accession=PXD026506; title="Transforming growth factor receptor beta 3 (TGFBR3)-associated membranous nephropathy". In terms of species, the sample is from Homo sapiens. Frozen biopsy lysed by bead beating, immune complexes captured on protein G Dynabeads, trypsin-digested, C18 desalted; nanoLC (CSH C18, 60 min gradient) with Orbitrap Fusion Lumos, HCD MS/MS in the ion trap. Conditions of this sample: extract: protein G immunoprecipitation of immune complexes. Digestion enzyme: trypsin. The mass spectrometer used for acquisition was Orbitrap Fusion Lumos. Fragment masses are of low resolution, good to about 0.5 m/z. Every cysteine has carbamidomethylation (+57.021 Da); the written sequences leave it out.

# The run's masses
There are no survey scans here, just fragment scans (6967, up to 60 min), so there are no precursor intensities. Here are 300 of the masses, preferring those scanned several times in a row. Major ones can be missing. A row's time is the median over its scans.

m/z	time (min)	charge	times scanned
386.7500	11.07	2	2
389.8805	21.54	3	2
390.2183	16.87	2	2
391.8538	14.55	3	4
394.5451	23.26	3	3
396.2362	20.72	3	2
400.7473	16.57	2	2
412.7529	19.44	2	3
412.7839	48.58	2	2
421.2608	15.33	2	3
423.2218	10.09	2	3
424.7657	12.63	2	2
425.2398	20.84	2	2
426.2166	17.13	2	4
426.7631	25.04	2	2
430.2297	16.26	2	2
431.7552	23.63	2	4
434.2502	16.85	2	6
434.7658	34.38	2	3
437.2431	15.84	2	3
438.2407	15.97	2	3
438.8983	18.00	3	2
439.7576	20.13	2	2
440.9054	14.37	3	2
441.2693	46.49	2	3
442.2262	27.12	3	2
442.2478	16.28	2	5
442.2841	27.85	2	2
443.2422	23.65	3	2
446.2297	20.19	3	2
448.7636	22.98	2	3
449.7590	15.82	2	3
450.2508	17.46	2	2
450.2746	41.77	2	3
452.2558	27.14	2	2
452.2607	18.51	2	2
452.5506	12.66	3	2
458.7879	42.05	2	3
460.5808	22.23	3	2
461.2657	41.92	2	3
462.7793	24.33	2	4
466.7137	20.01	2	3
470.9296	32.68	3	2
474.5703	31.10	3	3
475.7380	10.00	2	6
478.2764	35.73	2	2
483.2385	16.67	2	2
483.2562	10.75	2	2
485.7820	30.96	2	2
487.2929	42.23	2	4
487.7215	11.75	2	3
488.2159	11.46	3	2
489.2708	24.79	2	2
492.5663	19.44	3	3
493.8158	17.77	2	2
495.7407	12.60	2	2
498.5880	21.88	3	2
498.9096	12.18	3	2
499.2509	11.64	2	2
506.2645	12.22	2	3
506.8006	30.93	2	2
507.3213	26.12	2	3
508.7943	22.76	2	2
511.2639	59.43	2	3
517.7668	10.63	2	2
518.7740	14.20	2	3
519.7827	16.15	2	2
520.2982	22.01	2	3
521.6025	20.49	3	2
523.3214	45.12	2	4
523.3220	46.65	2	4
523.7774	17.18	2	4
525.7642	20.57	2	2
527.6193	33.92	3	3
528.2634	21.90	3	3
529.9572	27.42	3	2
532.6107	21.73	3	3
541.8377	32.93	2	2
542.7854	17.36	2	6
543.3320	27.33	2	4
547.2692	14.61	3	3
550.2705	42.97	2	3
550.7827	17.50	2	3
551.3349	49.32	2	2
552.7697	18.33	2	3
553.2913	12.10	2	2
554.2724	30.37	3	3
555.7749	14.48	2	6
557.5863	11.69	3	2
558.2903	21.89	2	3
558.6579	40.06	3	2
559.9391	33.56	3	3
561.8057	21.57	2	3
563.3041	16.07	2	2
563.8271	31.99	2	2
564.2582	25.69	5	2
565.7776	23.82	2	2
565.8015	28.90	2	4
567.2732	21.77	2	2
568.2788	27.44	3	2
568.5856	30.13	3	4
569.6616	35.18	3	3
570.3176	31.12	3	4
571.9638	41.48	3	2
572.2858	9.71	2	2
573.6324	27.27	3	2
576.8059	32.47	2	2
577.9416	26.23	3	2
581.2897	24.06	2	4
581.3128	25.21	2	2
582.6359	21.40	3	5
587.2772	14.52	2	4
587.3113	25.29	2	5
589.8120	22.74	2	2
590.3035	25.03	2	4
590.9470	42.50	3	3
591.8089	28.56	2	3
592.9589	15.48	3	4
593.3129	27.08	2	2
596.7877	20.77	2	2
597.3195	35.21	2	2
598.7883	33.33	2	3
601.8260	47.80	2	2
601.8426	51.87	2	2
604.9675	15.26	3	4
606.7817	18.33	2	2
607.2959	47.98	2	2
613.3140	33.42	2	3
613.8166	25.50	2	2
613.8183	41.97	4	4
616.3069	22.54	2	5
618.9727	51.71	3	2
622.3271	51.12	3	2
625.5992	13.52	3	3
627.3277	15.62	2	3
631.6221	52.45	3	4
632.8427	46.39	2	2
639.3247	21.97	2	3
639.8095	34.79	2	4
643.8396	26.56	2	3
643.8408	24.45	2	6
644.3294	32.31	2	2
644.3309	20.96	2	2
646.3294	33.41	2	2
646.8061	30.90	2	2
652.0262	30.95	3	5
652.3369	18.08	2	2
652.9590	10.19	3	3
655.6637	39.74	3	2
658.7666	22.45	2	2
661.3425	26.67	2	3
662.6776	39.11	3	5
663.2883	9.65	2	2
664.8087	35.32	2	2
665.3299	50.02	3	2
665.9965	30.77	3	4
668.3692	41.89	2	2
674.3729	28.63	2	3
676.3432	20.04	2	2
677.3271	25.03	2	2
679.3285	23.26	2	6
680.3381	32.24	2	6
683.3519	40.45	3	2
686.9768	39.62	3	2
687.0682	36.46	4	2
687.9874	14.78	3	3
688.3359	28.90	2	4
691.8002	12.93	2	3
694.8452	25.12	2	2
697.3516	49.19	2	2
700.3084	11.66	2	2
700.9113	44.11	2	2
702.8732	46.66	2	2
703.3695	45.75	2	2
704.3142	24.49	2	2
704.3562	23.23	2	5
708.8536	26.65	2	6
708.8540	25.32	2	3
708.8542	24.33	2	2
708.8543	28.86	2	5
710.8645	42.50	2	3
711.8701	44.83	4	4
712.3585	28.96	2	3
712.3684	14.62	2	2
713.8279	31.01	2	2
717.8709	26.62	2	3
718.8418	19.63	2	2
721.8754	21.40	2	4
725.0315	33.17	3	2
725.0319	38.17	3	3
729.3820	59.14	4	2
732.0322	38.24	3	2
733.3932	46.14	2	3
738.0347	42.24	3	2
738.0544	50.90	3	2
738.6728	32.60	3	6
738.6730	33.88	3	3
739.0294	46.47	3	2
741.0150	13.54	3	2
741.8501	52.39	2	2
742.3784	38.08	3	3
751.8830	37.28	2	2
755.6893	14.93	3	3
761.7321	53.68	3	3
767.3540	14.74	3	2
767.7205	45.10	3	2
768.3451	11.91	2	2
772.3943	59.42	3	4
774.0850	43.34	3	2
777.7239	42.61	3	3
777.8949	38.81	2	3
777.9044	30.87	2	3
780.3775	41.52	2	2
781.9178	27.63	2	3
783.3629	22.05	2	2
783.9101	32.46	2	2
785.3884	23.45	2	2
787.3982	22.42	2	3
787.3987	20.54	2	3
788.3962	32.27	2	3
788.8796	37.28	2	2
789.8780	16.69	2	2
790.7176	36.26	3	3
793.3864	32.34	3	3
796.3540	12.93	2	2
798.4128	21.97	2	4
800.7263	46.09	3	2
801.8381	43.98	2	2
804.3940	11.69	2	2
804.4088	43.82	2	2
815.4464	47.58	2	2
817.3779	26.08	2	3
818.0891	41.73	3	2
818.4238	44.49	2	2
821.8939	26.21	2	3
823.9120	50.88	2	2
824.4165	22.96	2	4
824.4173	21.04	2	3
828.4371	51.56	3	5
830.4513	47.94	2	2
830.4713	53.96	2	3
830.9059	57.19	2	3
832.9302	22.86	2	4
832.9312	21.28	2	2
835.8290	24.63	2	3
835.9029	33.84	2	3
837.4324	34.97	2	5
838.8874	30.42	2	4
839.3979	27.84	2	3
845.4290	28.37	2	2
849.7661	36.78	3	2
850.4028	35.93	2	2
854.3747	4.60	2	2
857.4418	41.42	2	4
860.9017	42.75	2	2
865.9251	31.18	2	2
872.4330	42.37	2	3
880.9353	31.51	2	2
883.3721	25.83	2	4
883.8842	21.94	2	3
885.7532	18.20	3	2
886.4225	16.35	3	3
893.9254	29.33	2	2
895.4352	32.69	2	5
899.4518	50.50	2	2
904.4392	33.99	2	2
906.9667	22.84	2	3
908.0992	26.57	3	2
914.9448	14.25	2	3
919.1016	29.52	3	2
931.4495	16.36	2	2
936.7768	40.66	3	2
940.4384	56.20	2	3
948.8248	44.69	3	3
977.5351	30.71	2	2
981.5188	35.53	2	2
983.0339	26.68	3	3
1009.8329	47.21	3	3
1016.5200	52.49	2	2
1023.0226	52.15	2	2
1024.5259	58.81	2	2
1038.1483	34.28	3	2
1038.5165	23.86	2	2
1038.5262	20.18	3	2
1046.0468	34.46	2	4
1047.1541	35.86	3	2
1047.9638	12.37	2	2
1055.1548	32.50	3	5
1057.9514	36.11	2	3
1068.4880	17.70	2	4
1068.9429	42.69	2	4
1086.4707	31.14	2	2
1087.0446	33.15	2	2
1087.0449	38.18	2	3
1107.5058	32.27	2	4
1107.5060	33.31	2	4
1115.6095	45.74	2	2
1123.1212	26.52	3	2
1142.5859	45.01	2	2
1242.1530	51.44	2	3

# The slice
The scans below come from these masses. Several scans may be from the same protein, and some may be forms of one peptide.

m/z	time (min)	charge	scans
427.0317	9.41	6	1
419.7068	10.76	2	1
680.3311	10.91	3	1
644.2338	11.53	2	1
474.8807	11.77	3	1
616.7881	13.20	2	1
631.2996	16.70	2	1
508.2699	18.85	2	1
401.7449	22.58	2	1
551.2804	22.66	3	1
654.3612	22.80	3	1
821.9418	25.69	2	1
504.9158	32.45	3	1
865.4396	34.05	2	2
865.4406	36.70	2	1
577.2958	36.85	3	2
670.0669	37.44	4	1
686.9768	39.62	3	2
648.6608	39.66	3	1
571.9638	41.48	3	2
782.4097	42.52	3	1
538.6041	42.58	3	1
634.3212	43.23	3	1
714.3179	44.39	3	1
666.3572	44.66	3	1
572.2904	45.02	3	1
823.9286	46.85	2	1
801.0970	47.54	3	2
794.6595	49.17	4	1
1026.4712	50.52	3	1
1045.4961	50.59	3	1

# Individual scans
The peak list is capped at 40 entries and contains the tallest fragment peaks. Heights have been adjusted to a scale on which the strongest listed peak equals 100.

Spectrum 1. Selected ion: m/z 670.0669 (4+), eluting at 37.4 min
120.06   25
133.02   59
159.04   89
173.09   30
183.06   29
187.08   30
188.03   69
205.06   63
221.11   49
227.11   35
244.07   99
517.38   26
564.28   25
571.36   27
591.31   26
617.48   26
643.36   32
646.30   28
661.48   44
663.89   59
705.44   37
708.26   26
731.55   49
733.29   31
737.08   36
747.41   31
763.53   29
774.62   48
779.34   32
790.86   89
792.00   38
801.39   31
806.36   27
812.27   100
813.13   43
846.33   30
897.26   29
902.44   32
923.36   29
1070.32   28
Assignment: DQLEAHIQAAQAM(+15.99)LAM(+15.99)DTDETSKK
Assignment confidence: probable
Annotation: 923.36 (y8), 1070.32 (y9), 571.36 (y10^2), 737.08 (y13^2), 731.55 (y20^3), 774.62 (y21^3), 812.27 (y22^3), 244.07 (b2)

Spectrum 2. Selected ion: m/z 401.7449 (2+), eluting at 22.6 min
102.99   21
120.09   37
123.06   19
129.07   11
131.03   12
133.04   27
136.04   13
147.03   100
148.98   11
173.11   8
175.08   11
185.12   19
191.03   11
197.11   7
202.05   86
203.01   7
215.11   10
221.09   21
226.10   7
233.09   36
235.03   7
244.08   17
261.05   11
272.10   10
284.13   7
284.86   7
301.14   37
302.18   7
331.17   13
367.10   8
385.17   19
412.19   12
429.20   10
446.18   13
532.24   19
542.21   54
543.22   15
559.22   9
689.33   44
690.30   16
Assignment: LFLQGPK
Assignment confidence: probable
Annotation: 147.03 (y1), 244.08 (y2), 301.14 (y3), 429.20 (y4), 215.11 (y4^2), 542.21 (y5), 689.33 (y6), 261.05 (b2), 559.22 (b5), 129.07 (y1-H2O), 226.10 (y2-H2O), 284.13 (y3-NH3), 412.19 (y4-NH3), 233.09 (a2), 120.09 (imm F), 543.22 (y5 M+1), 690.30 (y6 M+1)

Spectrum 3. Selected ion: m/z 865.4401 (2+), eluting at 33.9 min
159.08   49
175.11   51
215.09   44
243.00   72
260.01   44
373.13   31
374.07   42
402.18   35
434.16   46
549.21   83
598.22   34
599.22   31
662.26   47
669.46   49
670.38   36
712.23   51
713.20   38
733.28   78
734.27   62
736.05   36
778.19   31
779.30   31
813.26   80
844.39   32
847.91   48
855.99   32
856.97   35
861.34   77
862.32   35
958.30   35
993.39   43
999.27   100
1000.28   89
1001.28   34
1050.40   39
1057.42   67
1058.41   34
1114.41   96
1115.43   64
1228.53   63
Assignment: EIMQNGPVQAIM(+15.99)QVR
Assignment confidence: secure
Annotation: 175.11 (y1), 402.18 (y3), 549.21 (y4), 662.26 (y5), 733.28 (y6), 861.34 (y7), 1057.42 (y9), 1114.41 (y10), 1228.53 (y11), 243.00 (b2), 374.07 (b3), 598.22 (b5-H2O), 1050.40 (b10-H2O), 215.09 (a2), 862.32 (y7 M+1), 1058.41 (y9 M+1), 1115.43 (y10 M+1)

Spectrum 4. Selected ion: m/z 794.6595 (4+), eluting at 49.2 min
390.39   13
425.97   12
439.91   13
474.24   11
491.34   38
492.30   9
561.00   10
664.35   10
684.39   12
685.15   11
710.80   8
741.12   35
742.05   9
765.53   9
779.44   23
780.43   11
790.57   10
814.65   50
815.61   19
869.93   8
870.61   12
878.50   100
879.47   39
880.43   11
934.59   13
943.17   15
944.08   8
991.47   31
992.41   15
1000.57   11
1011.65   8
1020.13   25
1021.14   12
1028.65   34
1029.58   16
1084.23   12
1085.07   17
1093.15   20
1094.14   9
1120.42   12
Assignment: TKNEACSSLELPNNEIRVVSMQVQTVTK
Assignment confidence: probable
Annotation: 934.59 (y8), 1093.15 (y19^2), 439.91 (b8^2), 991.47 (b9), 1084.23 (y19-H2O^2), 561.00 (b10^2 or y10^2), 878.50 (b8 or y23^3), 1028.65 (y18^2 or b18^2), 1120.42 (b10 or y10), 992.41 (b9 M+1)

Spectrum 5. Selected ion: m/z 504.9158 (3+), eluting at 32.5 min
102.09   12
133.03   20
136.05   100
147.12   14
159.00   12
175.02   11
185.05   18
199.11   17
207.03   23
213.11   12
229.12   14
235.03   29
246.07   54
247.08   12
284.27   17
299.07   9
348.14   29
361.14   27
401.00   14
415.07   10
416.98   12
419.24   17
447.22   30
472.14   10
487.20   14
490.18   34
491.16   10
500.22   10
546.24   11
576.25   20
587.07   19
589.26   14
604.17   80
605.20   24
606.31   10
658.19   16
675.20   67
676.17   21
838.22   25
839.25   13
Assignment: YALVVEYANEDAR
Assignment confidence: secure
Annotation: 175.02 (y1), 246.07 (y2), 361.14 (y3), 490.18 (y4), 604.17 (y5), 235.03 (b2), 348.14 (b3), 447.22 (b4), 546.24 (b5), 472.14 (y4-H2O), 658.19 (y6-NH3), 207.03 (a2), 419.24 (a4), 838.22 (y7 or b7), 136.05 (imm Y), 491.16 (y4 M+1), 605.20 (y5 M+1)

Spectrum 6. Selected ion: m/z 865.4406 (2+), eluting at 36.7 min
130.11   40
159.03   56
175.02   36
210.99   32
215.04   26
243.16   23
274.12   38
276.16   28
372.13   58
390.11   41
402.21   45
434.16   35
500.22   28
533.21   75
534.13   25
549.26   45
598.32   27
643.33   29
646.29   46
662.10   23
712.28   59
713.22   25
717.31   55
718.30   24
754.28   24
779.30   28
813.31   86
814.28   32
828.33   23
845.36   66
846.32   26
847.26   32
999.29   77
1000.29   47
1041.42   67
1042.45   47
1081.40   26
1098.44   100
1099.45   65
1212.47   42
Same precursor as scan 3, but 3 min later. A modification may sit on another residue here, which would move the fragments between the two sites. The peaks in common include that scan's b2, y1 and y3.
Assignment: EIM(+15.99)QNGPVQAIMQVR
Assignment confidence: secure
Annotation: 175.02 (y1), 274.12 (y2), 402.21 (y3), 533.21 (y4), 646.29 (y5), 717.31 (y6), 845.36 (y7), 1041.42 (y9), 1098.44 (y10), 1212.47 (y11), 243.16 (b2), 390.11 (b3), 828.33 (y7-NH3), 1081.40 (y10-NH3), 372.13 (b3-H2O), 500.22 (b4-H2O), 215.04 (a2), 534.13 (y4 M+1), 718.30 (y6 M+1), 846.32 (y7 M+1), 1042.45 (y9 M+1), 1099.45 (y10 M+1)

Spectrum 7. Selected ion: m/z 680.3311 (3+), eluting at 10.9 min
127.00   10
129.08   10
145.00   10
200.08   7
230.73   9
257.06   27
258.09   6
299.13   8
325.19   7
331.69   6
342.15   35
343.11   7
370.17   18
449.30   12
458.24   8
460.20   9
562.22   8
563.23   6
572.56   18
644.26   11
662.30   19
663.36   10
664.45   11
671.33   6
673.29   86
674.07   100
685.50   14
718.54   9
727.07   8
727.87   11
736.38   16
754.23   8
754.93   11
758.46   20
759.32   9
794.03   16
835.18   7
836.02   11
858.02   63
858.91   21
Assignment: KEIQNGNLHESDSESVPR
Assignment confidence: probable
Annotation: 458.24 (y4), 685.50 (y12^2), 449.30 (b8^2), 727.07 (b13^2)

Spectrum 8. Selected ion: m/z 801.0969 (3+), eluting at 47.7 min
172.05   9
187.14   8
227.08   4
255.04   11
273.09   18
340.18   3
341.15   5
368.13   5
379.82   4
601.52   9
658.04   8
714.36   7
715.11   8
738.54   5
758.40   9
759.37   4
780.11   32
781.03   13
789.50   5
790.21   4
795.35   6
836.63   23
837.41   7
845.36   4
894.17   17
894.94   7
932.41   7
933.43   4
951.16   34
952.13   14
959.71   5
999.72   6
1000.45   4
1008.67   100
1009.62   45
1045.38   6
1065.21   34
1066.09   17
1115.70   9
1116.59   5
Assignment: ADVSQEVEEVLAESRVQRSIR as its M+1 isotope
Assignment confidence: uncertain
Annotation: 758.40 (y6), 379.82 (y6^2), 601.52 (y10^2), 658.04 (y11^2), 836.63 (y14^2), 187.14 (b2), 759.37 (y6 M+1)

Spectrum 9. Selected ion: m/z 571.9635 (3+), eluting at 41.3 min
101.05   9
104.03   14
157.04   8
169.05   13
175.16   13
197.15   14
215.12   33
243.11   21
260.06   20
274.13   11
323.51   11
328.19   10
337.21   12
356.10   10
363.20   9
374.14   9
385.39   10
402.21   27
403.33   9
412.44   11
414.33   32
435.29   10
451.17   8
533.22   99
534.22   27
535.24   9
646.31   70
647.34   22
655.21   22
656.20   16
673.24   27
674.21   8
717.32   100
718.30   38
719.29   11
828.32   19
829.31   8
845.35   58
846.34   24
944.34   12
Relative to scan 3, the neutral mass is about 16.00 Da lighter. Recurring here: that scan's b2, b3, y1 and y3. Shifted by that mass: scan 3's y4 to 533.22, y5 to 646.31, y6 to 717.32, y7 to 845.35.
Assignment: EIMQNGPVQAIMQVR
Assignment confidence: secure
Annotation: 175.16 (y1), 274.13 (y2), 402.21 (y3), 533.22 (y4), 646.31 (y5), 717.32 (y6), 845.35 (y7), 944.34 (y8), 243.11 (b2), 374.14 (b3), 673.24 (b6), 337.21 (b6^2), 435.29 (b8^2), 157.04 (y1-H2O), 356.10 (b3-H2O), 655.21 (b6-H2O), 215.12 (a2), 104.03 (imm M), 403.33 (y3 M+1), 534.22 (y4 M+1), 647.34 (y5 M+1), 674.21 (b6 M+1), 718.30 (y6 M+1), 846.34 (y7 M+1)

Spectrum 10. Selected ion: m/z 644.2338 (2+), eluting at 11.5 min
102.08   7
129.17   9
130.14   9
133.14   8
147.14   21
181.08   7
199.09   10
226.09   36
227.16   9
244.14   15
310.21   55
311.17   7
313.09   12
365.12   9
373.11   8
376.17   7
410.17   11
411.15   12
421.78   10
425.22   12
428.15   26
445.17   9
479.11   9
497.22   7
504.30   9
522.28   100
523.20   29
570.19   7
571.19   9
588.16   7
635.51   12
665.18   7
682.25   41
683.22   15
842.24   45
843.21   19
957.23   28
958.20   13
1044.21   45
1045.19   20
Assignment: ENSDCCPDYK
Assignment confidence: secure
Annotation: 147.14 (y1), 310.21 (y2), 425.22 (y3), 522.28 (y4), 682.25 (y5), 842.24 (y6), 421.78 (y6^2), 957.23 (y7), 479.11 (y7^2), 1044.21 (y8), 244.14 (b2), 129.17 (y1-H2O), 504.30 (y4-H2O), 665.18 (y5-NH3), 226.09 (b2-H2O), 313.09 (b3-H2O), 428.15 (b4-H2O), 588.16 (b5-H2O), 102.08 (a1), 635.51 (prec-H2O^2), 523.20 (y4 M+1), 683.22 (y5 M+1), 843.21 (y6 M+1), 958.20 (y7 M+1), 1045.19 (y8 M+1)

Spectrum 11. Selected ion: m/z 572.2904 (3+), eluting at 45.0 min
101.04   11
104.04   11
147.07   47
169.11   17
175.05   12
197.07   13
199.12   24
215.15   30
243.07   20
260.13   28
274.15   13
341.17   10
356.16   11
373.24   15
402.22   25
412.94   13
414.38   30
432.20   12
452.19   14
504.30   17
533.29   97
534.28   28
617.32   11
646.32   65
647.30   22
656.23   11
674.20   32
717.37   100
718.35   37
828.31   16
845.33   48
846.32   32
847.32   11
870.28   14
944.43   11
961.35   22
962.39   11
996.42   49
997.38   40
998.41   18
Against scan 9, the neutral mass is about 0.98 Da heavier. The peaks in common include that scan's y1, y2, y3, y4, y5, y6, y7 and y8.
Assignment: EIMQN(+0.98)GPVQAIMQVR
Assignment confidence: probable
Annotation: 175.05 (y1), 274.15 (y2), 402.22 (y3), 533.29 (y4), 646.32 (y5), 717.37 (y6), 845.33 (y7), 944.43 (y8), 243.07 (b2), 617.32 (b5), 674.20 (b6), 870.28 (b8), 356.16 (b3-H2O), 656.23 (b6-H2O), 215.15 (a2), 104.04 (imm M), 534.28 (y4 M+1), 647.30 (y5 M+1), 718.35 (y6 M+1), 846.32 (y7 M+1)

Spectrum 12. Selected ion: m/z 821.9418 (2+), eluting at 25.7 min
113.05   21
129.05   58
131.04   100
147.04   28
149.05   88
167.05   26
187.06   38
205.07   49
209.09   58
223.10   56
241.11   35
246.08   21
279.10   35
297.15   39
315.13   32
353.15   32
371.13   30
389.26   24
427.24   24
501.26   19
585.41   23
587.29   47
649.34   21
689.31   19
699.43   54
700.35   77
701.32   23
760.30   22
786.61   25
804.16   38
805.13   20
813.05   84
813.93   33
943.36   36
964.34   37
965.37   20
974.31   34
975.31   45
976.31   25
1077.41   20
Assignment: SIRDDIPSTQGNLVK
Assignment confidence: probable
Annotation: 147.04 (y1), 246.08 (y2), 943.36 (y9), 587.29 (b5), 700.35 (b6), 699.43 (b13^2), 129.05 (y1-H2O), 813.05 (prec-H2O^2), 701.32 (b6 M+1)

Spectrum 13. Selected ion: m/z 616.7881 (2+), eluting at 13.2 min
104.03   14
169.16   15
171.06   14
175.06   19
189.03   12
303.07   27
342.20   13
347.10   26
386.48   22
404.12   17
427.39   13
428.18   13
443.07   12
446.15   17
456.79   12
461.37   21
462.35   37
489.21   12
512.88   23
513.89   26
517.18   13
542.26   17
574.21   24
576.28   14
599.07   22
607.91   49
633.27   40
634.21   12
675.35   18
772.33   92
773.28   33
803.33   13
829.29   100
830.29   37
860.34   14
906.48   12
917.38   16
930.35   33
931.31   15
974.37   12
Assignment: MGNTGPTGAVGDR
Assignment confidence: secure
Annotation: 175.06 (y1), 347.10 (y3), 446.15 (y4), 517.18 (y5), 574.21 (y6), 675.35 (y7), 772.33 (y8), 829.29 (y9), 930.35 (y10), 189.03 (b2), 303.07 (b3), 404.12 (b4), 456.79 (y10-H2O^2), 513.89 (y11-H2O^2), 171.06 (b2-H2O), 443.07 (b5-H2O), 607.91 (prec-H2O^2), 773.28 (y8 M+1), 830.29 (y9 M+1), 931.31 (y10 M+1)

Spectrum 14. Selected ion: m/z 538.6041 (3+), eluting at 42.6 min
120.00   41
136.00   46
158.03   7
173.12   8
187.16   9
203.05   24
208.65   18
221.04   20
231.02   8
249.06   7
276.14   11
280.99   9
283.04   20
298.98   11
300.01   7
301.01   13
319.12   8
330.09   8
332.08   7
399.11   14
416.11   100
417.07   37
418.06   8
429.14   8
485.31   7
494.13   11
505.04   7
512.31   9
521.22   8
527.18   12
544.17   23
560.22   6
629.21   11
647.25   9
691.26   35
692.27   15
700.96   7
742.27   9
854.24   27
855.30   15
Assignment: MVTLDSIYFQPGSR
Assignment confidence: secure
Annotation: 319.12 (y3), 416.11 (y4), 208.65 (y4^2), 544.17 (y5), 691.26 (y6), 854.24 (y7), 231.02 (b2), 332.08 (b3), 560.22 (b5), 647.25 (b6), 158.03 (y1-NH3), 301.01 (y3-H2O), 399.11 (y4-NH3), 629.21 (b6-H2O), 203.05 (a2), 742.27 (b7-H2O or y13^2), 120.00 (imm F), 136.00 (imm Y), 417.07 (y4 M+1), 855.30 (y7 M+1)

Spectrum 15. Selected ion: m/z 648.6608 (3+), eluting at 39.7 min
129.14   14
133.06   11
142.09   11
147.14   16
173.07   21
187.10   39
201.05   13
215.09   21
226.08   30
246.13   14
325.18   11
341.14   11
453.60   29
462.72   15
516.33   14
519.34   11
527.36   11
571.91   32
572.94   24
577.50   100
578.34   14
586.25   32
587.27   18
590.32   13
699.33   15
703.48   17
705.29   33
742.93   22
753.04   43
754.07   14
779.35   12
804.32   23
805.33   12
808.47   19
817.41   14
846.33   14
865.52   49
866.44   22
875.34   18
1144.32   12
Assignment: LTPQVFDCHFLPNEVK
Assignment confidence: secure
Annotation: 147.14 (y1), 246.13 (y2), 586.25 (y5), 699.33 (y6), 846.33 (y7), 703.48 (y11^2), 753.04 (y12^2), 865.52 (y14^2), 577.50 (y14^3), 215.09 (b2), 129.14 (y1-H2O), 187.10 (a2)

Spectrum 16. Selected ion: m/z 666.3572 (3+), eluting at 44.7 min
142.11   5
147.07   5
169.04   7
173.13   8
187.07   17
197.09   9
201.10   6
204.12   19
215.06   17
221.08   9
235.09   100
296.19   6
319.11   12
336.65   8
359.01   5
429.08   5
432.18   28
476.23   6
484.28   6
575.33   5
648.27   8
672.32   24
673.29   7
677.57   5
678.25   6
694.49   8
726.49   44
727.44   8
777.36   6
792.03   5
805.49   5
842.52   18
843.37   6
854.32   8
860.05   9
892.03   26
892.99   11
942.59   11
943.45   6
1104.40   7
Assignment: LTVTMPHIDGM(+15.99)LPVISTR
Assignment confidence: secure
Annotation: 476.23 (y4), 575.33 (y5), 672.32 (y6), 336.65 (y6^2), 1104.40 (y10), 726.49 (y13^2), 792.03 (y14^2), 842.52 (y15^2), 892.03 (y16^2), 942.59 (y17^2), 215.06 (b2), 197.09 (b2-H2O), 296.19 (b3-H2O), 187.07 (a2), 673.29 (y6 M+1)

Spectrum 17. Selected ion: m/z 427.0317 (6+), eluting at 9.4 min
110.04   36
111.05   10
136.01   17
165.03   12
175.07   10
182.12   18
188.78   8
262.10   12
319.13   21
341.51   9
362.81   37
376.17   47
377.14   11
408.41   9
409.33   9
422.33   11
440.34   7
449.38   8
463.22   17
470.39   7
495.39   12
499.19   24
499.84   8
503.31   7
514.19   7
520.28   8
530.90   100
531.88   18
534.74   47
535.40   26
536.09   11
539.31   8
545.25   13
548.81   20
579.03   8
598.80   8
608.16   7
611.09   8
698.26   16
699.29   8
Assignment: VSTHDQELGHLNNHHGGSSSSGGSR
Assignment confidence: probable
Annotation: 175.07 (y1), 262.10 (y2), 319.13 (y3), 376.17 (y4), 188.78 (y4^2), 463.22 (y5), 362.81 (y8^2), 530.90 (y16^3), 110.04 (imm H), 377.14 (y4 M+1)

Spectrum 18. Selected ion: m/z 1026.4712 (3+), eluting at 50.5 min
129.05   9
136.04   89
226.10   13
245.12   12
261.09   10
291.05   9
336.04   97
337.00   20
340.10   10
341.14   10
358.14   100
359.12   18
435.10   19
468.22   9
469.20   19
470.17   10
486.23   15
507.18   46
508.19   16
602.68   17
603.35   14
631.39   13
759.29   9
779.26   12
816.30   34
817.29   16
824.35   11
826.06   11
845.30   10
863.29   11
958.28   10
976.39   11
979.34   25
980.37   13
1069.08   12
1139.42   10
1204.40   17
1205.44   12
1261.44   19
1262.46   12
Assignment: DGYVPFFDPTGTIYNEGPQYGCIQPNK
Assignment confidence: secure
Annotation: 261.09 (y2), 358.14 (y3), 486.23 (y4), 759.29 (y6), 816.30 (y7), 979.34 (y8), 1204.40 (y10), 602.68 (y10^2), 1261.44 (y11), 631.39 (y11^2), 1069.08 (y19^2), 336.04 (b3), 435.10 (b4), 1139.42 (b10), 129.05 (y1-H2O), 468.22 (y4-H2O), 469.20 (y4-NH3), 340.10 (y3-H2O or b6^2), 136.04 (imm Y), 359.12 (y3 M+1), 817.29 (y7 M+1), 980.37 (y8 M+1), 1205.44 (y10 M+1), 1262.46 (y11 M+1)

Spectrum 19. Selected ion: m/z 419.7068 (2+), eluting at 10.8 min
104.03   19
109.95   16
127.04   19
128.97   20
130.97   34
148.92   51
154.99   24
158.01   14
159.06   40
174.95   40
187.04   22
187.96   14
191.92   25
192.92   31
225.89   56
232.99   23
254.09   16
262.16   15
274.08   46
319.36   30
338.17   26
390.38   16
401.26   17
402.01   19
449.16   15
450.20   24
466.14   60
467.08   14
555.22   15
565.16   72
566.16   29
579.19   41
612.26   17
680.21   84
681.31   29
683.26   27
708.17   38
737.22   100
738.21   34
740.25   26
Assignment: TGDVQYR
Assignment confidence: secure
Annotation: 174.95 (y1), 338.17 (y2), 466.14 (y3), 565.16 (y4), 680.21 (y5), 737.22 (y6), 159.06 (b2), 274.08 (b3), 158.01 (y1-NH3), 449.16 (y3-NH3), 130.97 (a2), 467.08 (y3 M+1), 566.16 (y4 M+1), 681.31 (y5 M+1), 738.21 (y6 M+1)

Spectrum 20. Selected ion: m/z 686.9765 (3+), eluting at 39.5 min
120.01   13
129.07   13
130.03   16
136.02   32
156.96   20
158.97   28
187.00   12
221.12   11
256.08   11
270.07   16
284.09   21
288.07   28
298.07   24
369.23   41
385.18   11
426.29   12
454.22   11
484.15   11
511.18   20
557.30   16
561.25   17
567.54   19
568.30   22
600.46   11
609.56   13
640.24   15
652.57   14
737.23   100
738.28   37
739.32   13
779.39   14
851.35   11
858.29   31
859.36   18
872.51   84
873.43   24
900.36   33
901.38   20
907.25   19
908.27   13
Assignment: EWPPHTQPWYPEGCFK
Assignment confidence: probable
Annotation: 454.22 (y3), 511.18 (y4), 640.24 (y5), 737.23 (y6), 369.23 (y6^2), 900.36 (y7), 872.51 (y14^2), 129.07 (y1-H2O), 130.03 (y1-NH3), 298.07 (b2-H2O), 858.29 (b7-H2O), 288.07 (a2), 385.18 (a3), 256.08 (y4^2 or b4^2), 120.01 (imm F), 136.02 (imm Y), 158.97 (imm W), 738.28 (y6 M+1), 901.38 (y7 M+1)

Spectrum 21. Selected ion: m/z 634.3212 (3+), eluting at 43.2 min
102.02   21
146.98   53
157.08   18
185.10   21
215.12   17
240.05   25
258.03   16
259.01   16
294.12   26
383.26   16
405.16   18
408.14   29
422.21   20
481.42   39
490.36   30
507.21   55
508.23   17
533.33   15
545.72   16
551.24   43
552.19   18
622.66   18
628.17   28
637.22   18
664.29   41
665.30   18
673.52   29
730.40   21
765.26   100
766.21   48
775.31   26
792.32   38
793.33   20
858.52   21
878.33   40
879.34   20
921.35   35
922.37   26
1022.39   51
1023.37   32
Assignment: unidentified

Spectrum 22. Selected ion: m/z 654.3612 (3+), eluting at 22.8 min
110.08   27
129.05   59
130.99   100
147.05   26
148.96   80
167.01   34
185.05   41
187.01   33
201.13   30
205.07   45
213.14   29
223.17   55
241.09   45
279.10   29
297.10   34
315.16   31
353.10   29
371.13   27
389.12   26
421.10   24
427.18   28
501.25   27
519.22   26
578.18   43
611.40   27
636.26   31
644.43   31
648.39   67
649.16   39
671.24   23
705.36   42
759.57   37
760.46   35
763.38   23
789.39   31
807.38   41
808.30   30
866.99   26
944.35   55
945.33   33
Assignment: EVTLHLNPISSVHIHHK
Assignment confidence: probable
Annotation: 147.05 (y1), 421.10 (y3), 671.24 (y5), 944.35 (y8), 578.18 (y10^2), 866.99 (y15^2), 611.40 (y16^3), 807.38 (b7), 129.05 (y1-H2O), 789.39 (b7-H2O), 201.13 (a2), 648.39 (prec-H2O^3), 110.08 (imm H), 945.33 (y8 M+1)

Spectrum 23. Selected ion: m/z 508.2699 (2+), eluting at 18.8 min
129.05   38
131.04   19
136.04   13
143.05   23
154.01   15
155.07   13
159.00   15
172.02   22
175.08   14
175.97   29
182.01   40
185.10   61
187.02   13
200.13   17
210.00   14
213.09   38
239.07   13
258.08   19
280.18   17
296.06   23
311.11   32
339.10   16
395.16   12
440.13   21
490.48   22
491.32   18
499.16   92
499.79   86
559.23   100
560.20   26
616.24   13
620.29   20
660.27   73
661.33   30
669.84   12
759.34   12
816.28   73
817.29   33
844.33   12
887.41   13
Assignment: QAGVTPTWR
Assignment confidence: secure
Annotation: 175.08 (y1), 559.23 (y4), 280.18 (y4^2), 660.27 (y5), 759.34 (y6), 816.28 (y7), 887.41 (y8), 200.13 (b2), 182.01 (b2-H2O), 239.07 (b3-H2O), 339.10 (b4-NH3), 440.13 (b5-NH3), 172.02 (a2), 499.16 (prec-H2O^2), 159.00 (imm W), 560.20 (y4 M+1), 661.33 (y5 M+1), 817.29 (y7 M+1)

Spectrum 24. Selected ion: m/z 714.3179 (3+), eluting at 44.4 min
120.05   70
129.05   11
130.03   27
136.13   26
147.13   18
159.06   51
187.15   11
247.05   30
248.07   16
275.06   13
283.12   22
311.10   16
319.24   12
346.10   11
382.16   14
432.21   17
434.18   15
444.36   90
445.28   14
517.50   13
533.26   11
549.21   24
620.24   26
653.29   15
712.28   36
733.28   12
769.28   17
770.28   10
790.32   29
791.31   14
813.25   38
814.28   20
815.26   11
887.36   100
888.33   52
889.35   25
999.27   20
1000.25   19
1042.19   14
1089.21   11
Assignment: YFAYDCEASFPGISTGPMK
Assignment confidence: secure
Annotation: 147.13 (y1), 432.21 (y4), 533.26 (y5), 620.24 (y6), 733.28 (y7), 790.32 (y8), 887.36 (y9), 444.36 (y9^2), 311.10 (b2), 382.16 (b3), 129.05 (y1-H2O), 130.03 (y1-NH3), 283.12 (a2), 120.05 (imm F), 791.31 (y8 M+1), 888.33 (y9 M+1)

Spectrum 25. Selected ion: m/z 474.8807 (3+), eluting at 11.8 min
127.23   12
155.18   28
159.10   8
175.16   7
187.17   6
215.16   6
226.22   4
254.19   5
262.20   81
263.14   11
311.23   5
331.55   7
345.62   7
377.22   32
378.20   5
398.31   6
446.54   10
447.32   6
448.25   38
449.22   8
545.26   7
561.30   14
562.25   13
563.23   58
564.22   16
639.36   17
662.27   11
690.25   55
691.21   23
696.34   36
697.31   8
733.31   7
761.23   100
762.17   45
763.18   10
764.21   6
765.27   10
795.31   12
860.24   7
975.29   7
Assignment: MSTQDPSDLWSR
Assignment confidence: secure
Annotation: 175.16 (y1), 262.20 (y2), 561.30 (y4), 563.23 (b5), 545.26 (b5-H2O), 448.25 (y3 or b4), 159.10 (imm W), 564.22 (b5 M+1)

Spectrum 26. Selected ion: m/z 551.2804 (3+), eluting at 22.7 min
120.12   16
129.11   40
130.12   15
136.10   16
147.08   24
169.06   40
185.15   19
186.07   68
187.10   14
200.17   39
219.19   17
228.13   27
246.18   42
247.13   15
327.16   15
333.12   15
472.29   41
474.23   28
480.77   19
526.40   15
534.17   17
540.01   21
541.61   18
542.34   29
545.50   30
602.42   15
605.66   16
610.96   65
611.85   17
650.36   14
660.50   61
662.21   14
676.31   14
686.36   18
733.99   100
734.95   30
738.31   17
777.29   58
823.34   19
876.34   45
Assignment: GQFVMEHHTLPEVK
Assignment confidence: secure
Annotation: 147.08 (y1), 246.18 (y2), 472.29 (y4), 686.36 (y6), 823.34 (y7), 480.77 (y8^2), 610.96 (y10^2), 660.50 (y11^2), 733.99 (y12^2), 186.07 (b2), 333.12 (b3), 534.17 (b9^2), 129.11 (y1-H2O), 228.13 (y2-H2O), 169.06 (b2-NH3), 120.12 (imm F)

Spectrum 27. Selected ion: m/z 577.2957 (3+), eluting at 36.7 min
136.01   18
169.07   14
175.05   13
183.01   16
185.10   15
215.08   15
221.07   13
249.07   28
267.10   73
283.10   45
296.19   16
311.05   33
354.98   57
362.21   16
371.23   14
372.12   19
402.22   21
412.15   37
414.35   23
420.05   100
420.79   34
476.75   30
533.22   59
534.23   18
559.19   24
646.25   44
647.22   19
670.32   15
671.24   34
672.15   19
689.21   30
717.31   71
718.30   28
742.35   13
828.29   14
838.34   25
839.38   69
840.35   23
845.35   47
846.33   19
Same neutral mass as scan 6, in a different charge state and at about the same time. Recurring here: scan 6's y1, y3, y4, y5, y6 and y7.
Assignment: EIM(+15.99)QNGPVQAIMQVR
Assignment confidence: secure
Annotation: 175.05 (y1), 402.22 (y3), 533.22 (y4), 267.10 (y4^2), 646.25 (y5), 717.31 (y6), 845.35 (y7), 689.21 (b6), 372.12 (b3-H2O), 215.08 (a2), 671.24 (y12^2 or b6-H2O), 534.23 (y4 M+1), 647.22 (y5 M+1), 718.30 (y6 M+1), 846.33 (y7 M+1)

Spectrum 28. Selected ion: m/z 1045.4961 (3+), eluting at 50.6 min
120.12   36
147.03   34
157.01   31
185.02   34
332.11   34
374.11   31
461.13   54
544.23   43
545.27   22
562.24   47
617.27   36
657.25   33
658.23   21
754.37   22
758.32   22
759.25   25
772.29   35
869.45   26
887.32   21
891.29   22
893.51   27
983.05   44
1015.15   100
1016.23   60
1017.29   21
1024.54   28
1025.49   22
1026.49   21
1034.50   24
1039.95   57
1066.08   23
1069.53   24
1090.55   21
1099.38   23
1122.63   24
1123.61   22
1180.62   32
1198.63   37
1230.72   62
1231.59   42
Assignment: SPFETITDNTPFTSVNHM(+15.99)VLDSIYFSR
Assignment confidence: probable
Annotation: 772.29 (y6), 887.32 (y7), 1099.38 (y9), 1015.15 (y17^2), 1122.63 (y19^2), 1230.72 (y21^2), 185.02 (b2), 332.11 (b3), 461.13 (b4), 562.24 (b5), 891.29 (b8), 754.37 (y6-H2O), 869.45 (y7-H2O), 544.23 (b5-H2O), 657.25 (b6-H2O), 758.32 (b7-H2O), 759.25 (b7-NH3), 157.01 (a2 or y1-H2O), 120.12 (imm F)

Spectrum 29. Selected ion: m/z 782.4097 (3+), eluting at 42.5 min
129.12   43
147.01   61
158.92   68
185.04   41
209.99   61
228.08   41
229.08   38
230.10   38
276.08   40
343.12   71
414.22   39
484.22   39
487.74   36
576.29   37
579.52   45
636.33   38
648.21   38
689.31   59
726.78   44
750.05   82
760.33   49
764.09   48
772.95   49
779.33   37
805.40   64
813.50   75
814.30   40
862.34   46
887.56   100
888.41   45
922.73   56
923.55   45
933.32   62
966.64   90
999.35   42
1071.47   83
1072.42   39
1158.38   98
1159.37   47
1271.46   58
Assignment: LDNASAFQGAVISPHYDSLLVK
Assignment confidence: secure
Annotation: 147.01 (y1), 1071.47 (y9), 1158.38 (y10), 1271.46 (y11), 636.33 (y11^2), 750.05 (y14^2), 887.56 (y16^2), 922.73 (y17^2), 966.64 (y18^2), 343.12 (b3), 414.22 (b4), 228.08 (y2-H2O), 1072.42 (y9 M+1), 1159.37 (y10 M+1)

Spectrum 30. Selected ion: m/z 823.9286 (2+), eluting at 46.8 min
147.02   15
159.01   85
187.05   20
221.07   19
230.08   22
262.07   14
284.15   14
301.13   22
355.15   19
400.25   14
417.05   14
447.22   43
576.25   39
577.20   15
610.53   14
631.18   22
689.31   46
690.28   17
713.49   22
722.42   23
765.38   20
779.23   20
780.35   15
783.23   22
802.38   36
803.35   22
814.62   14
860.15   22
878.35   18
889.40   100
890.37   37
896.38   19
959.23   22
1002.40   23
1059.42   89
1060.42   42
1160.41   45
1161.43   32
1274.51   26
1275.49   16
Assignment: VSWNTGLSLLEGQSR
Assignment confidence: secure
Annotation: 262.07 (y2), 447.22 (y4), 576.25 (y5), 689.31 (y6), 802.38 (y7), 889.40 (y8), 1002.40 (y9), 1059.42 (y10), 1160.41 (y11), 1274.51 (y12), 187.05 (b2), 765.38 (y14-H2O^2), 355.15 (b3-H2O), 577.20 (y5 M+1), 690.28 (y6 M+1), 803.35 (y7 M+1), 890.37 (y8 M+1), 1060.42 (y10 M+1), 1161.43 (y11 M+1), 1275.49 (y12 M+1)

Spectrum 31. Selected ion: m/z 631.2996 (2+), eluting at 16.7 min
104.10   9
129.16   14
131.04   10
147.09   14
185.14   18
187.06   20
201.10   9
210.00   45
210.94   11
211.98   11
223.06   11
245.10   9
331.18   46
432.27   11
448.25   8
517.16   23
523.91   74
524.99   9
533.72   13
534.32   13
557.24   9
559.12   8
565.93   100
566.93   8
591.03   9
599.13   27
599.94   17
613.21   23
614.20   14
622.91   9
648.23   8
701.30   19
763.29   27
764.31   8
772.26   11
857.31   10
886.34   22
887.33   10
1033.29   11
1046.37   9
Assignment: MPM(+15.99)NAALGEPSK
Assignment confidence: probable
Lower-ranked matches: M(+15.99)PMNAALGEPSK (outside chance)
Localization is not certain.
Annotation (best match): 147.09 (y1), 331.18 (y3), 517.16 (y5), 701.30 (y7), 772.26 (y8), 886.34 (y9), 1033.29 (y10), 565.93 (y11^2), 613.21 (y6-NH3), 201.10 (a2), 887.33 (y9 M+1)

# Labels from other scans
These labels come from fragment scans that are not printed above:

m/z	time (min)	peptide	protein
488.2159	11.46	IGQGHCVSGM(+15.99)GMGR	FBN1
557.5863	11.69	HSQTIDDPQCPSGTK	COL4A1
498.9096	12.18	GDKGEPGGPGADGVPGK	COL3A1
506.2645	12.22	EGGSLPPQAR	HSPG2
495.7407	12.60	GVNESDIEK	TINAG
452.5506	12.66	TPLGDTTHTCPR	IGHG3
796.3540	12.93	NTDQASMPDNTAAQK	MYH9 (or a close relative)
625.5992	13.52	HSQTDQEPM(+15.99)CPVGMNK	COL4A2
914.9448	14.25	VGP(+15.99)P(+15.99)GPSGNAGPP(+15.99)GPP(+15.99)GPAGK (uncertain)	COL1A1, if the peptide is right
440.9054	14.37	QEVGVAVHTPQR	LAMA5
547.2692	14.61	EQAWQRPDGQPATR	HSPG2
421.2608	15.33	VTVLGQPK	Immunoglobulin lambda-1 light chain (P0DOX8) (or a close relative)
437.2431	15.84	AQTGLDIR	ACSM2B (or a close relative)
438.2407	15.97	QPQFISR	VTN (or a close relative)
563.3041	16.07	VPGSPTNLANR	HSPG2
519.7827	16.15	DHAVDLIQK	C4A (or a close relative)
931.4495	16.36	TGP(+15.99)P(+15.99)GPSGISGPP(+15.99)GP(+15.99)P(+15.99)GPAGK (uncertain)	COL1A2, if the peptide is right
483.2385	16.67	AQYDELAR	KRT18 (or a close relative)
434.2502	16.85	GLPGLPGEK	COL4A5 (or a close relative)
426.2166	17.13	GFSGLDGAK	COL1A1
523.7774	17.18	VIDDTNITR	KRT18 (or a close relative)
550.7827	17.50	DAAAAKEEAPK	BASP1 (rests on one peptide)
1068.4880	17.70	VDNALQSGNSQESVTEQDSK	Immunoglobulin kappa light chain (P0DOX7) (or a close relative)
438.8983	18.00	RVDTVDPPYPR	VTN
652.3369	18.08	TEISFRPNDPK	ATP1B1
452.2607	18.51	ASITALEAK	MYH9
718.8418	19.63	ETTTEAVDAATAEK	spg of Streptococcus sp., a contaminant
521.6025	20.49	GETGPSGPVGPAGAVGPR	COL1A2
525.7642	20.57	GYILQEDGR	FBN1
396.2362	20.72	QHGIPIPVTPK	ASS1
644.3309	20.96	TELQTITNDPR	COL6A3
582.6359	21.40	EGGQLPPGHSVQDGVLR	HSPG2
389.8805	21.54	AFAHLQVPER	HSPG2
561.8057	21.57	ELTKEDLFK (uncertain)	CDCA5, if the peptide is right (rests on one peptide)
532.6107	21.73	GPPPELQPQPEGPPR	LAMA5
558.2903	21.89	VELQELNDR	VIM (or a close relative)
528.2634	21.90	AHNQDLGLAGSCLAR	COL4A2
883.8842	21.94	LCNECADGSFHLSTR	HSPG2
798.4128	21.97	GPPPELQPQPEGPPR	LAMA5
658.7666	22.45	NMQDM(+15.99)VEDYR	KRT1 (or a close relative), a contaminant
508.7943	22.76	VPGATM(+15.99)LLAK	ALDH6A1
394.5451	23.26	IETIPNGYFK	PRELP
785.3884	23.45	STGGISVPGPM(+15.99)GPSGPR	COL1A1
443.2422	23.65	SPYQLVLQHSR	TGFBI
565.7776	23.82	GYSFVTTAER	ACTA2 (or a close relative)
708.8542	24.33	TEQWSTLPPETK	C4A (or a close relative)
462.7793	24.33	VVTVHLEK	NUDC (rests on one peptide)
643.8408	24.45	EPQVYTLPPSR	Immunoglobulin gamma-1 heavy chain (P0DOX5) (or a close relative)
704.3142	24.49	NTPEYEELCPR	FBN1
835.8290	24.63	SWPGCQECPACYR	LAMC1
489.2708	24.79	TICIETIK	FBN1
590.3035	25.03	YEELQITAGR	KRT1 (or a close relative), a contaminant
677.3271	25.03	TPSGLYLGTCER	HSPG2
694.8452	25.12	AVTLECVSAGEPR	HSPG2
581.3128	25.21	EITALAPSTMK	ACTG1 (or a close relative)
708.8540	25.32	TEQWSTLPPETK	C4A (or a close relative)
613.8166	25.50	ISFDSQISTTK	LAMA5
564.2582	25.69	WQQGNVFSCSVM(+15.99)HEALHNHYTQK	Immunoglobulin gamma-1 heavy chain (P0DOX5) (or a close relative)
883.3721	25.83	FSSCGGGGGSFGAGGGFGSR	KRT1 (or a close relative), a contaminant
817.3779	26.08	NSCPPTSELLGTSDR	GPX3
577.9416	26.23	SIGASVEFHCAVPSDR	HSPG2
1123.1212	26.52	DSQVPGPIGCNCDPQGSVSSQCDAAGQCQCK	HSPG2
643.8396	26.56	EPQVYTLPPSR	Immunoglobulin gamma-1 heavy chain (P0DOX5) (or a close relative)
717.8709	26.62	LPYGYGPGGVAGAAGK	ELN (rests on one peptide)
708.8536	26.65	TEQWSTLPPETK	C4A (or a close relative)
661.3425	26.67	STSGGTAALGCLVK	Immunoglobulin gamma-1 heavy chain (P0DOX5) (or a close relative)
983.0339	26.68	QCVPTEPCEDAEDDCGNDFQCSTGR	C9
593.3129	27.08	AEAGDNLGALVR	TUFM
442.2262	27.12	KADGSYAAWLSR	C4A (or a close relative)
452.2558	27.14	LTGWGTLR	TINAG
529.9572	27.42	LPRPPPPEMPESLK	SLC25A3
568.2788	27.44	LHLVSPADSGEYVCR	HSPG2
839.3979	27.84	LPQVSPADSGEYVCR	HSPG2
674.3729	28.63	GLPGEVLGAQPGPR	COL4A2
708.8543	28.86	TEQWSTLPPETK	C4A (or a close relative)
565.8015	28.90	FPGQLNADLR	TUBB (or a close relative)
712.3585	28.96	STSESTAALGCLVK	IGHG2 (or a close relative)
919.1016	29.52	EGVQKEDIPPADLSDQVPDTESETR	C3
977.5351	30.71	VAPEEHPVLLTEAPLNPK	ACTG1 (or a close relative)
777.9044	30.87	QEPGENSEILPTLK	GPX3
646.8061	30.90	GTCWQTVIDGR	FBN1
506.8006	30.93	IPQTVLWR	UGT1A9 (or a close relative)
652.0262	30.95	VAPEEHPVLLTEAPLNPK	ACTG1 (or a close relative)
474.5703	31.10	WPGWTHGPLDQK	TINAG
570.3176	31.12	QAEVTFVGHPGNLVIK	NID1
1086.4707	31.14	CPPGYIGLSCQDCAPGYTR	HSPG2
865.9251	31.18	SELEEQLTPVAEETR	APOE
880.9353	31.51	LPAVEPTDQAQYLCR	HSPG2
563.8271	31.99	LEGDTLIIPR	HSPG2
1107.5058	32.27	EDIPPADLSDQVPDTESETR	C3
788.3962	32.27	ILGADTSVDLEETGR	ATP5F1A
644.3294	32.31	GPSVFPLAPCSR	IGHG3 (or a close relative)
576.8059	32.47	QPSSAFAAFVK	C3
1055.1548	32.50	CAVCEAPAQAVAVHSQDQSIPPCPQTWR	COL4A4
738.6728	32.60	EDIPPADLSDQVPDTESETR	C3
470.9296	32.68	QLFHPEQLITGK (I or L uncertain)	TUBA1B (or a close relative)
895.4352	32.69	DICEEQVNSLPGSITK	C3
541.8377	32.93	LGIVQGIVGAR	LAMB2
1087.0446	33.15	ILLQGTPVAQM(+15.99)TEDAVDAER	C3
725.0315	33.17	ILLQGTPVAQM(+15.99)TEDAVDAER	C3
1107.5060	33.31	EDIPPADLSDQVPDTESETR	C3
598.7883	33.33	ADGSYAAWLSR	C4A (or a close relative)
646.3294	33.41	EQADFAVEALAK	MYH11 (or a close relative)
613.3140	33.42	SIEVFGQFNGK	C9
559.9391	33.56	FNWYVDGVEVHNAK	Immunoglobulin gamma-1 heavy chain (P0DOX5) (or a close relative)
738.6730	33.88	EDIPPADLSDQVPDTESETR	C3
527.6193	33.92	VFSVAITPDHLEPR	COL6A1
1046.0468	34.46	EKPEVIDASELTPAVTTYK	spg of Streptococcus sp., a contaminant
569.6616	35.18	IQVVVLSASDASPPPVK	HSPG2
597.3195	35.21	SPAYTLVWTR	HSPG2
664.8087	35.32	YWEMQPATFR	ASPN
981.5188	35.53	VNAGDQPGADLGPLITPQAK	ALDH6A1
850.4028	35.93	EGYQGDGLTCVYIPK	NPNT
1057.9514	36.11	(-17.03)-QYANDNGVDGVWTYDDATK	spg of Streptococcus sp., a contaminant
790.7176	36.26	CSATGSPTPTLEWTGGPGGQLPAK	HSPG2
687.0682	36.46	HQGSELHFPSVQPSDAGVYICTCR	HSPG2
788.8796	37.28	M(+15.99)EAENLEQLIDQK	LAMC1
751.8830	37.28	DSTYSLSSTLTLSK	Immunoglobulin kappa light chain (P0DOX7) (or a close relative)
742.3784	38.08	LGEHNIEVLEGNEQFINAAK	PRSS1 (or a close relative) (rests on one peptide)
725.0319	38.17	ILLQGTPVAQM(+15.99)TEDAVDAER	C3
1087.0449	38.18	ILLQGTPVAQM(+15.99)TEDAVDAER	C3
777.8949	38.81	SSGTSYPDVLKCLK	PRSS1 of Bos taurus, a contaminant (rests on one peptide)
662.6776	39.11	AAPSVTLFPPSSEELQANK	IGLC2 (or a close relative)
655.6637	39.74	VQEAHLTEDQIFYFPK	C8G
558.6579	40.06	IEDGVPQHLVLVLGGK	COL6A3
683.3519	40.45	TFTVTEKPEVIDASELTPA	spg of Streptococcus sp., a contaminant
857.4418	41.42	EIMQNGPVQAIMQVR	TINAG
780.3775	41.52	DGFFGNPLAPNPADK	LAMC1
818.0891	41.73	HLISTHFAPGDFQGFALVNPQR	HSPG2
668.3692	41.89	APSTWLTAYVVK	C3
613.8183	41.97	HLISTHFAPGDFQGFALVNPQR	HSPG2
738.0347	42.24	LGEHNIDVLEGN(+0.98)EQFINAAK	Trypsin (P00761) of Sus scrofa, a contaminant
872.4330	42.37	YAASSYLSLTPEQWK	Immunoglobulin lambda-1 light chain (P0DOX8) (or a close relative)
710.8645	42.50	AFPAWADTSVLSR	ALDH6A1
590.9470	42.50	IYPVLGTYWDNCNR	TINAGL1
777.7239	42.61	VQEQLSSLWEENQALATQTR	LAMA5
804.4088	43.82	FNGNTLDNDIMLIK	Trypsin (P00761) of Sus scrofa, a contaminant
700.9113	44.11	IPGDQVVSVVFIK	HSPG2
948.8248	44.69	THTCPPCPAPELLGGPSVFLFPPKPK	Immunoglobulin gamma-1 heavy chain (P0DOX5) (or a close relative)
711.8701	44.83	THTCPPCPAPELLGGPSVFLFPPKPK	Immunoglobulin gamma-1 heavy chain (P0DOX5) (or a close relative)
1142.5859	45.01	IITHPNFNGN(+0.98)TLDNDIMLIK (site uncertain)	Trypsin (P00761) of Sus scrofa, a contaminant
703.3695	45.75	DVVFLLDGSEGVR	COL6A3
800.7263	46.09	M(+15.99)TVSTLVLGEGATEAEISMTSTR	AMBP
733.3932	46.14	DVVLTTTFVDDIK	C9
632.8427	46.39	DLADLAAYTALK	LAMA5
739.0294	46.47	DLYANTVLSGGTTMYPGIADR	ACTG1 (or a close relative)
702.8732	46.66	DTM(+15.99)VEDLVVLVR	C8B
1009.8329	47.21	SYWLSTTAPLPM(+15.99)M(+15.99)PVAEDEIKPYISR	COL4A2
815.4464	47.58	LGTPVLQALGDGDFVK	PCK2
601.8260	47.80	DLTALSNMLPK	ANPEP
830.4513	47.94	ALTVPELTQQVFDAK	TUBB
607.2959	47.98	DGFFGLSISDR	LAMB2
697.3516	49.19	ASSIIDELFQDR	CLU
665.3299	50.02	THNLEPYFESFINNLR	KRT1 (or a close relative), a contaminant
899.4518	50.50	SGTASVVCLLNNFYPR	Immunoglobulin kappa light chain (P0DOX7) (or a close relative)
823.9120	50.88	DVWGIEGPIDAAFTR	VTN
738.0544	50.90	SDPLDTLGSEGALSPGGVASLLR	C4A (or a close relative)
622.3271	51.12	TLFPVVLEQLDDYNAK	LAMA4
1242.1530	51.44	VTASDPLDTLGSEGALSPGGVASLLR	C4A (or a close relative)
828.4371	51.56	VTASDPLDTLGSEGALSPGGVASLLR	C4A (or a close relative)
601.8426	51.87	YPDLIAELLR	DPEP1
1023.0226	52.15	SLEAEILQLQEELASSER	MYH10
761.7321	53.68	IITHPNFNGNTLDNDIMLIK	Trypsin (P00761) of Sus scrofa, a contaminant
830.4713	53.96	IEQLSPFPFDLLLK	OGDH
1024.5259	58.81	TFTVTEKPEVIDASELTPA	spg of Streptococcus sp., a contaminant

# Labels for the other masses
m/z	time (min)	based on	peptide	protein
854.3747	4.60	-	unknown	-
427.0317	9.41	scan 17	VSTHDQELGHLNNHHGGSSSSGGSR	EMILIN1
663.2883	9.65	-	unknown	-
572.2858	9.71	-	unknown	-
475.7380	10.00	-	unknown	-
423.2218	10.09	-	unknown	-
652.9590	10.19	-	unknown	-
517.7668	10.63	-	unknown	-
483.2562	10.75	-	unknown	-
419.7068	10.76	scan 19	TGDVQYR	FREM2
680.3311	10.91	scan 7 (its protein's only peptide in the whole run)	KEIQNGNLHESDSESVPR	KTN1 (rests on one peptide)
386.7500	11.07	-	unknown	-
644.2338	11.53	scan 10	ENSDCCPDYK	TINAG
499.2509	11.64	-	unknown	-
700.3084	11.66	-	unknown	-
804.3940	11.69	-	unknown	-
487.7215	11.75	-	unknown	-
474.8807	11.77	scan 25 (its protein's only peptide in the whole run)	MSTQDPSDLWSR	DAPP1 (rests on one peptide)
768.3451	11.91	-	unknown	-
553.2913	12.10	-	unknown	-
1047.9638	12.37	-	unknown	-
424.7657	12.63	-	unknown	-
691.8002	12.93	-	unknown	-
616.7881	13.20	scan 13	MGNTGPTGAVGDR	COL4A2
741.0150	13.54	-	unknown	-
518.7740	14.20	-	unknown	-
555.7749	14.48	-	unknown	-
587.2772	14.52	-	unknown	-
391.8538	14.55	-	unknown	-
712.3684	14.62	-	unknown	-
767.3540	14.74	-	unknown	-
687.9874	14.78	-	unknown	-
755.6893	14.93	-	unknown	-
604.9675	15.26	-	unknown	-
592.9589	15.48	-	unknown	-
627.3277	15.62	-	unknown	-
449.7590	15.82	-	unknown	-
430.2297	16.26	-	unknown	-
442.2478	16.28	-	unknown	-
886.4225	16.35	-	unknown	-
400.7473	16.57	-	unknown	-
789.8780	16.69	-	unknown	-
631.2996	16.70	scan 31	MPM(+15.99)NAALGEPSK (site uncertain)	FREM2
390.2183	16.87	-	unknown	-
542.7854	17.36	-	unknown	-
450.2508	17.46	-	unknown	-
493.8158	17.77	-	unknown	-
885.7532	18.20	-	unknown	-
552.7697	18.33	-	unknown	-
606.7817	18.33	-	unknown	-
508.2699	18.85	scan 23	QAGVTPTWR	KCP
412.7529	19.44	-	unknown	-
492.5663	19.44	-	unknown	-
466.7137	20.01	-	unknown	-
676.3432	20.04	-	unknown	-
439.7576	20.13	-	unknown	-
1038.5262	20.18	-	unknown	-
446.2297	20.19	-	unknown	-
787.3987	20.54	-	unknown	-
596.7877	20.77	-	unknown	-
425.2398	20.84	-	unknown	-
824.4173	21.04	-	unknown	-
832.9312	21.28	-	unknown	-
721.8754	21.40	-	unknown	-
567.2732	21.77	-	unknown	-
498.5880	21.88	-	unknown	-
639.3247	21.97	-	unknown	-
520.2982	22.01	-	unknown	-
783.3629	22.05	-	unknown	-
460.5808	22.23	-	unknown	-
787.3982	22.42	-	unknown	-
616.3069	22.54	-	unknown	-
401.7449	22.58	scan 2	LFLQGPK	PC
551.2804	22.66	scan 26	GQFVMEHHTLPEVK	FRAS1
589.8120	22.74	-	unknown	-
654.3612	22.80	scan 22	EVTLHLNPISSVHIHHK	TGFBR3
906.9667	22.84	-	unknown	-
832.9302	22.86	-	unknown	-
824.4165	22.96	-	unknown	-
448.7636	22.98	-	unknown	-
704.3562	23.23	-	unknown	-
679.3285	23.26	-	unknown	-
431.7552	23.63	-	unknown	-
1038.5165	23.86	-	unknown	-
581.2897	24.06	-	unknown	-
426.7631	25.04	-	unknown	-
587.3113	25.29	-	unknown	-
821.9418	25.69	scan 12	SIRDDIPSTQGNLVK	TGFBR3
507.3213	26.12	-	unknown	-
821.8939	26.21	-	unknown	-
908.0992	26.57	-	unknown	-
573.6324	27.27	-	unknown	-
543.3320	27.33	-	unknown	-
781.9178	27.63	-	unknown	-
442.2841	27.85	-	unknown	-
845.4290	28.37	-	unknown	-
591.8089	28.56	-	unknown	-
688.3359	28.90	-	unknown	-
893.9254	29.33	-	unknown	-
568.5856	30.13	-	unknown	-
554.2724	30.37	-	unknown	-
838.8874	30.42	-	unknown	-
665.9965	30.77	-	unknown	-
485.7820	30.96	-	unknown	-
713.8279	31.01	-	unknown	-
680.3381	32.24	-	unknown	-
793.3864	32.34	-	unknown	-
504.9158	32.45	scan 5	YALVVEYANEDAR	LAMA5
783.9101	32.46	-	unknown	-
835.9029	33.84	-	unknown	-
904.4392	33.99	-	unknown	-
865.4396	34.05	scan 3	EIMQNGPVQAIM(+15.99)QVR	TINAG
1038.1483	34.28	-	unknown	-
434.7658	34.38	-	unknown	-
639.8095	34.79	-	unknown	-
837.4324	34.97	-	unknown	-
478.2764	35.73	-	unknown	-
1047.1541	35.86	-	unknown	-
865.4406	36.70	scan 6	EIM(+15.99)QNGPVQAIMQVR	TINAG
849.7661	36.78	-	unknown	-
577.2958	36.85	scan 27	EIM(+15.99)QNGPVQAIMQVR	TINAG
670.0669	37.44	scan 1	DQLEAHIQAAQAM(+15.99)LAM(+15.99)DTDETSKK	LAMA5
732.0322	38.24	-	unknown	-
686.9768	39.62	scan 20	EWPPHTQPWYPEGCFK	TINAG
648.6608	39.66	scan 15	LTPQVFDCHFLPNEVK	FREM1
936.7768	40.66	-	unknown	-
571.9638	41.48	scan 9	EIMQNGPVQAIMQVR	TINAG
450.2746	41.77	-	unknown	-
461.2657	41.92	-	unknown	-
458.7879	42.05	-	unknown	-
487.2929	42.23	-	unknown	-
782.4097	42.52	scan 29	LDNASAFQGAVISPHYDSLLVK	PC
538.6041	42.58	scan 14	MVTLDSIYFQPGSR	FREM2
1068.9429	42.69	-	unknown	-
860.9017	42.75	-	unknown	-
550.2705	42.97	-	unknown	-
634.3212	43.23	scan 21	unknown	-
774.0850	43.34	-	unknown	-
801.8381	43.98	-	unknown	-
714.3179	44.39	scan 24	YFAYDCEASFPGISTGPMK	LAMB1
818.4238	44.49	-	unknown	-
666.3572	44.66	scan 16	LTVTMPHIDGM(+15.99)LPVISTR	FREM2
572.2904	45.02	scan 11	EIMQN(+0.98)GPVQAIMQVR	TINAG
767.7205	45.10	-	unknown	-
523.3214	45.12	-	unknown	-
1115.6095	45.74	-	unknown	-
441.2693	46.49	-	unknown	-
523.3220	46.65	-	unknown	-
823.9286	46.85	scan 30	VSWNTGLSLLEGQSR	FREM1
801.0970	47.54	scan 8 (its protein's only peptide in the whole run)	ADVSQEVEEVLAESRVQRSIR as its M+1 isotope (only a guess)	SLC2A9, if the peptide is right (rests on one peptide)
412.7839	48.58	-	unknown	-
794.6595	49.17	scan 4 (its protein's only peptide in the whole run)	TKNEACSSLELPNNEIRVVSMQVQTVTK	NAALADL2 (rests on one peptide)
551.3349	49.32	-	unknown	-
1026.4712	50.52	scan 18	DGYVPFFDPTGTIYNEGPQYGCIQPNK	FRAS1
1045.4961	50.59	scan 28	SPFETITDNTPFTSVNHM(+15.99)VLDSIYFSR	FRAS1
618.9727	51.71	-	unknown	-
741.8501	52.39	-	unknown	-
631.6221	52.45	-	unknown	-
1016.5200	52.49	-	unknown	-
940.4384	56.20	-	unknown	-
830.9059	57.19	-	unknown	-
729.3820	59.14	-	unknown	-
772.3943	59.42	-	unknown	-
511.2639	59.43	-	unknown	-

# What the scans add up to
- Scans 1 and 5: 2 peptides of Laminin subunit alpha-5 (LAMA5, O15230). These scans cover residues 1109-1121 and 2605-2628 of its 3695 residues.
- Scans 2 and 29: 2 peptides of Pyruvate carboxylase, mitochondrial (PC, P11498). These scans cover residues 407-428 and 1037-1043 of its 1178 residues.
- Scans 3, 6, 9, 10, 11, 20 and 27: 3 peptides of Tubulointerstitial nephritis antigen (TINAG, Q9UJW2). These scans cover residues 90-99, 107-122 and 367-381 of its 476 residues.
- Scans 12 and 22: 2 peptides of Transforming growth factor beta receptor type 3 (TGFBR3, Q03167). These scans cover residues 82-98 and 315-329 of its 851 residues.
- Scans 14, 16, 19 and 31: 4 peptides of FRAS1-related extracellular matrix protein 2 (FREM2, Q5SZK8). These scans cover residues 2104-2115, 2153-2159, 2464-2477 and 2542-2559 of its 3169 residues.
- Scans 15 and 30: 2 peptides of FRAS1-related extracellular matrix protein 1 (FREM1, Q5H8C1). These scans cover residues 75-90 and 416-430 of its 2179 residues.
- Scans 18, 26 and 28: 3 peptides of Extracellular matrix organizing protein FRAS1 (FRAS1, Q86XX4). These scans cover residues 3239-3265, 3546-3559 and 3727-3753 of its 4008 residues.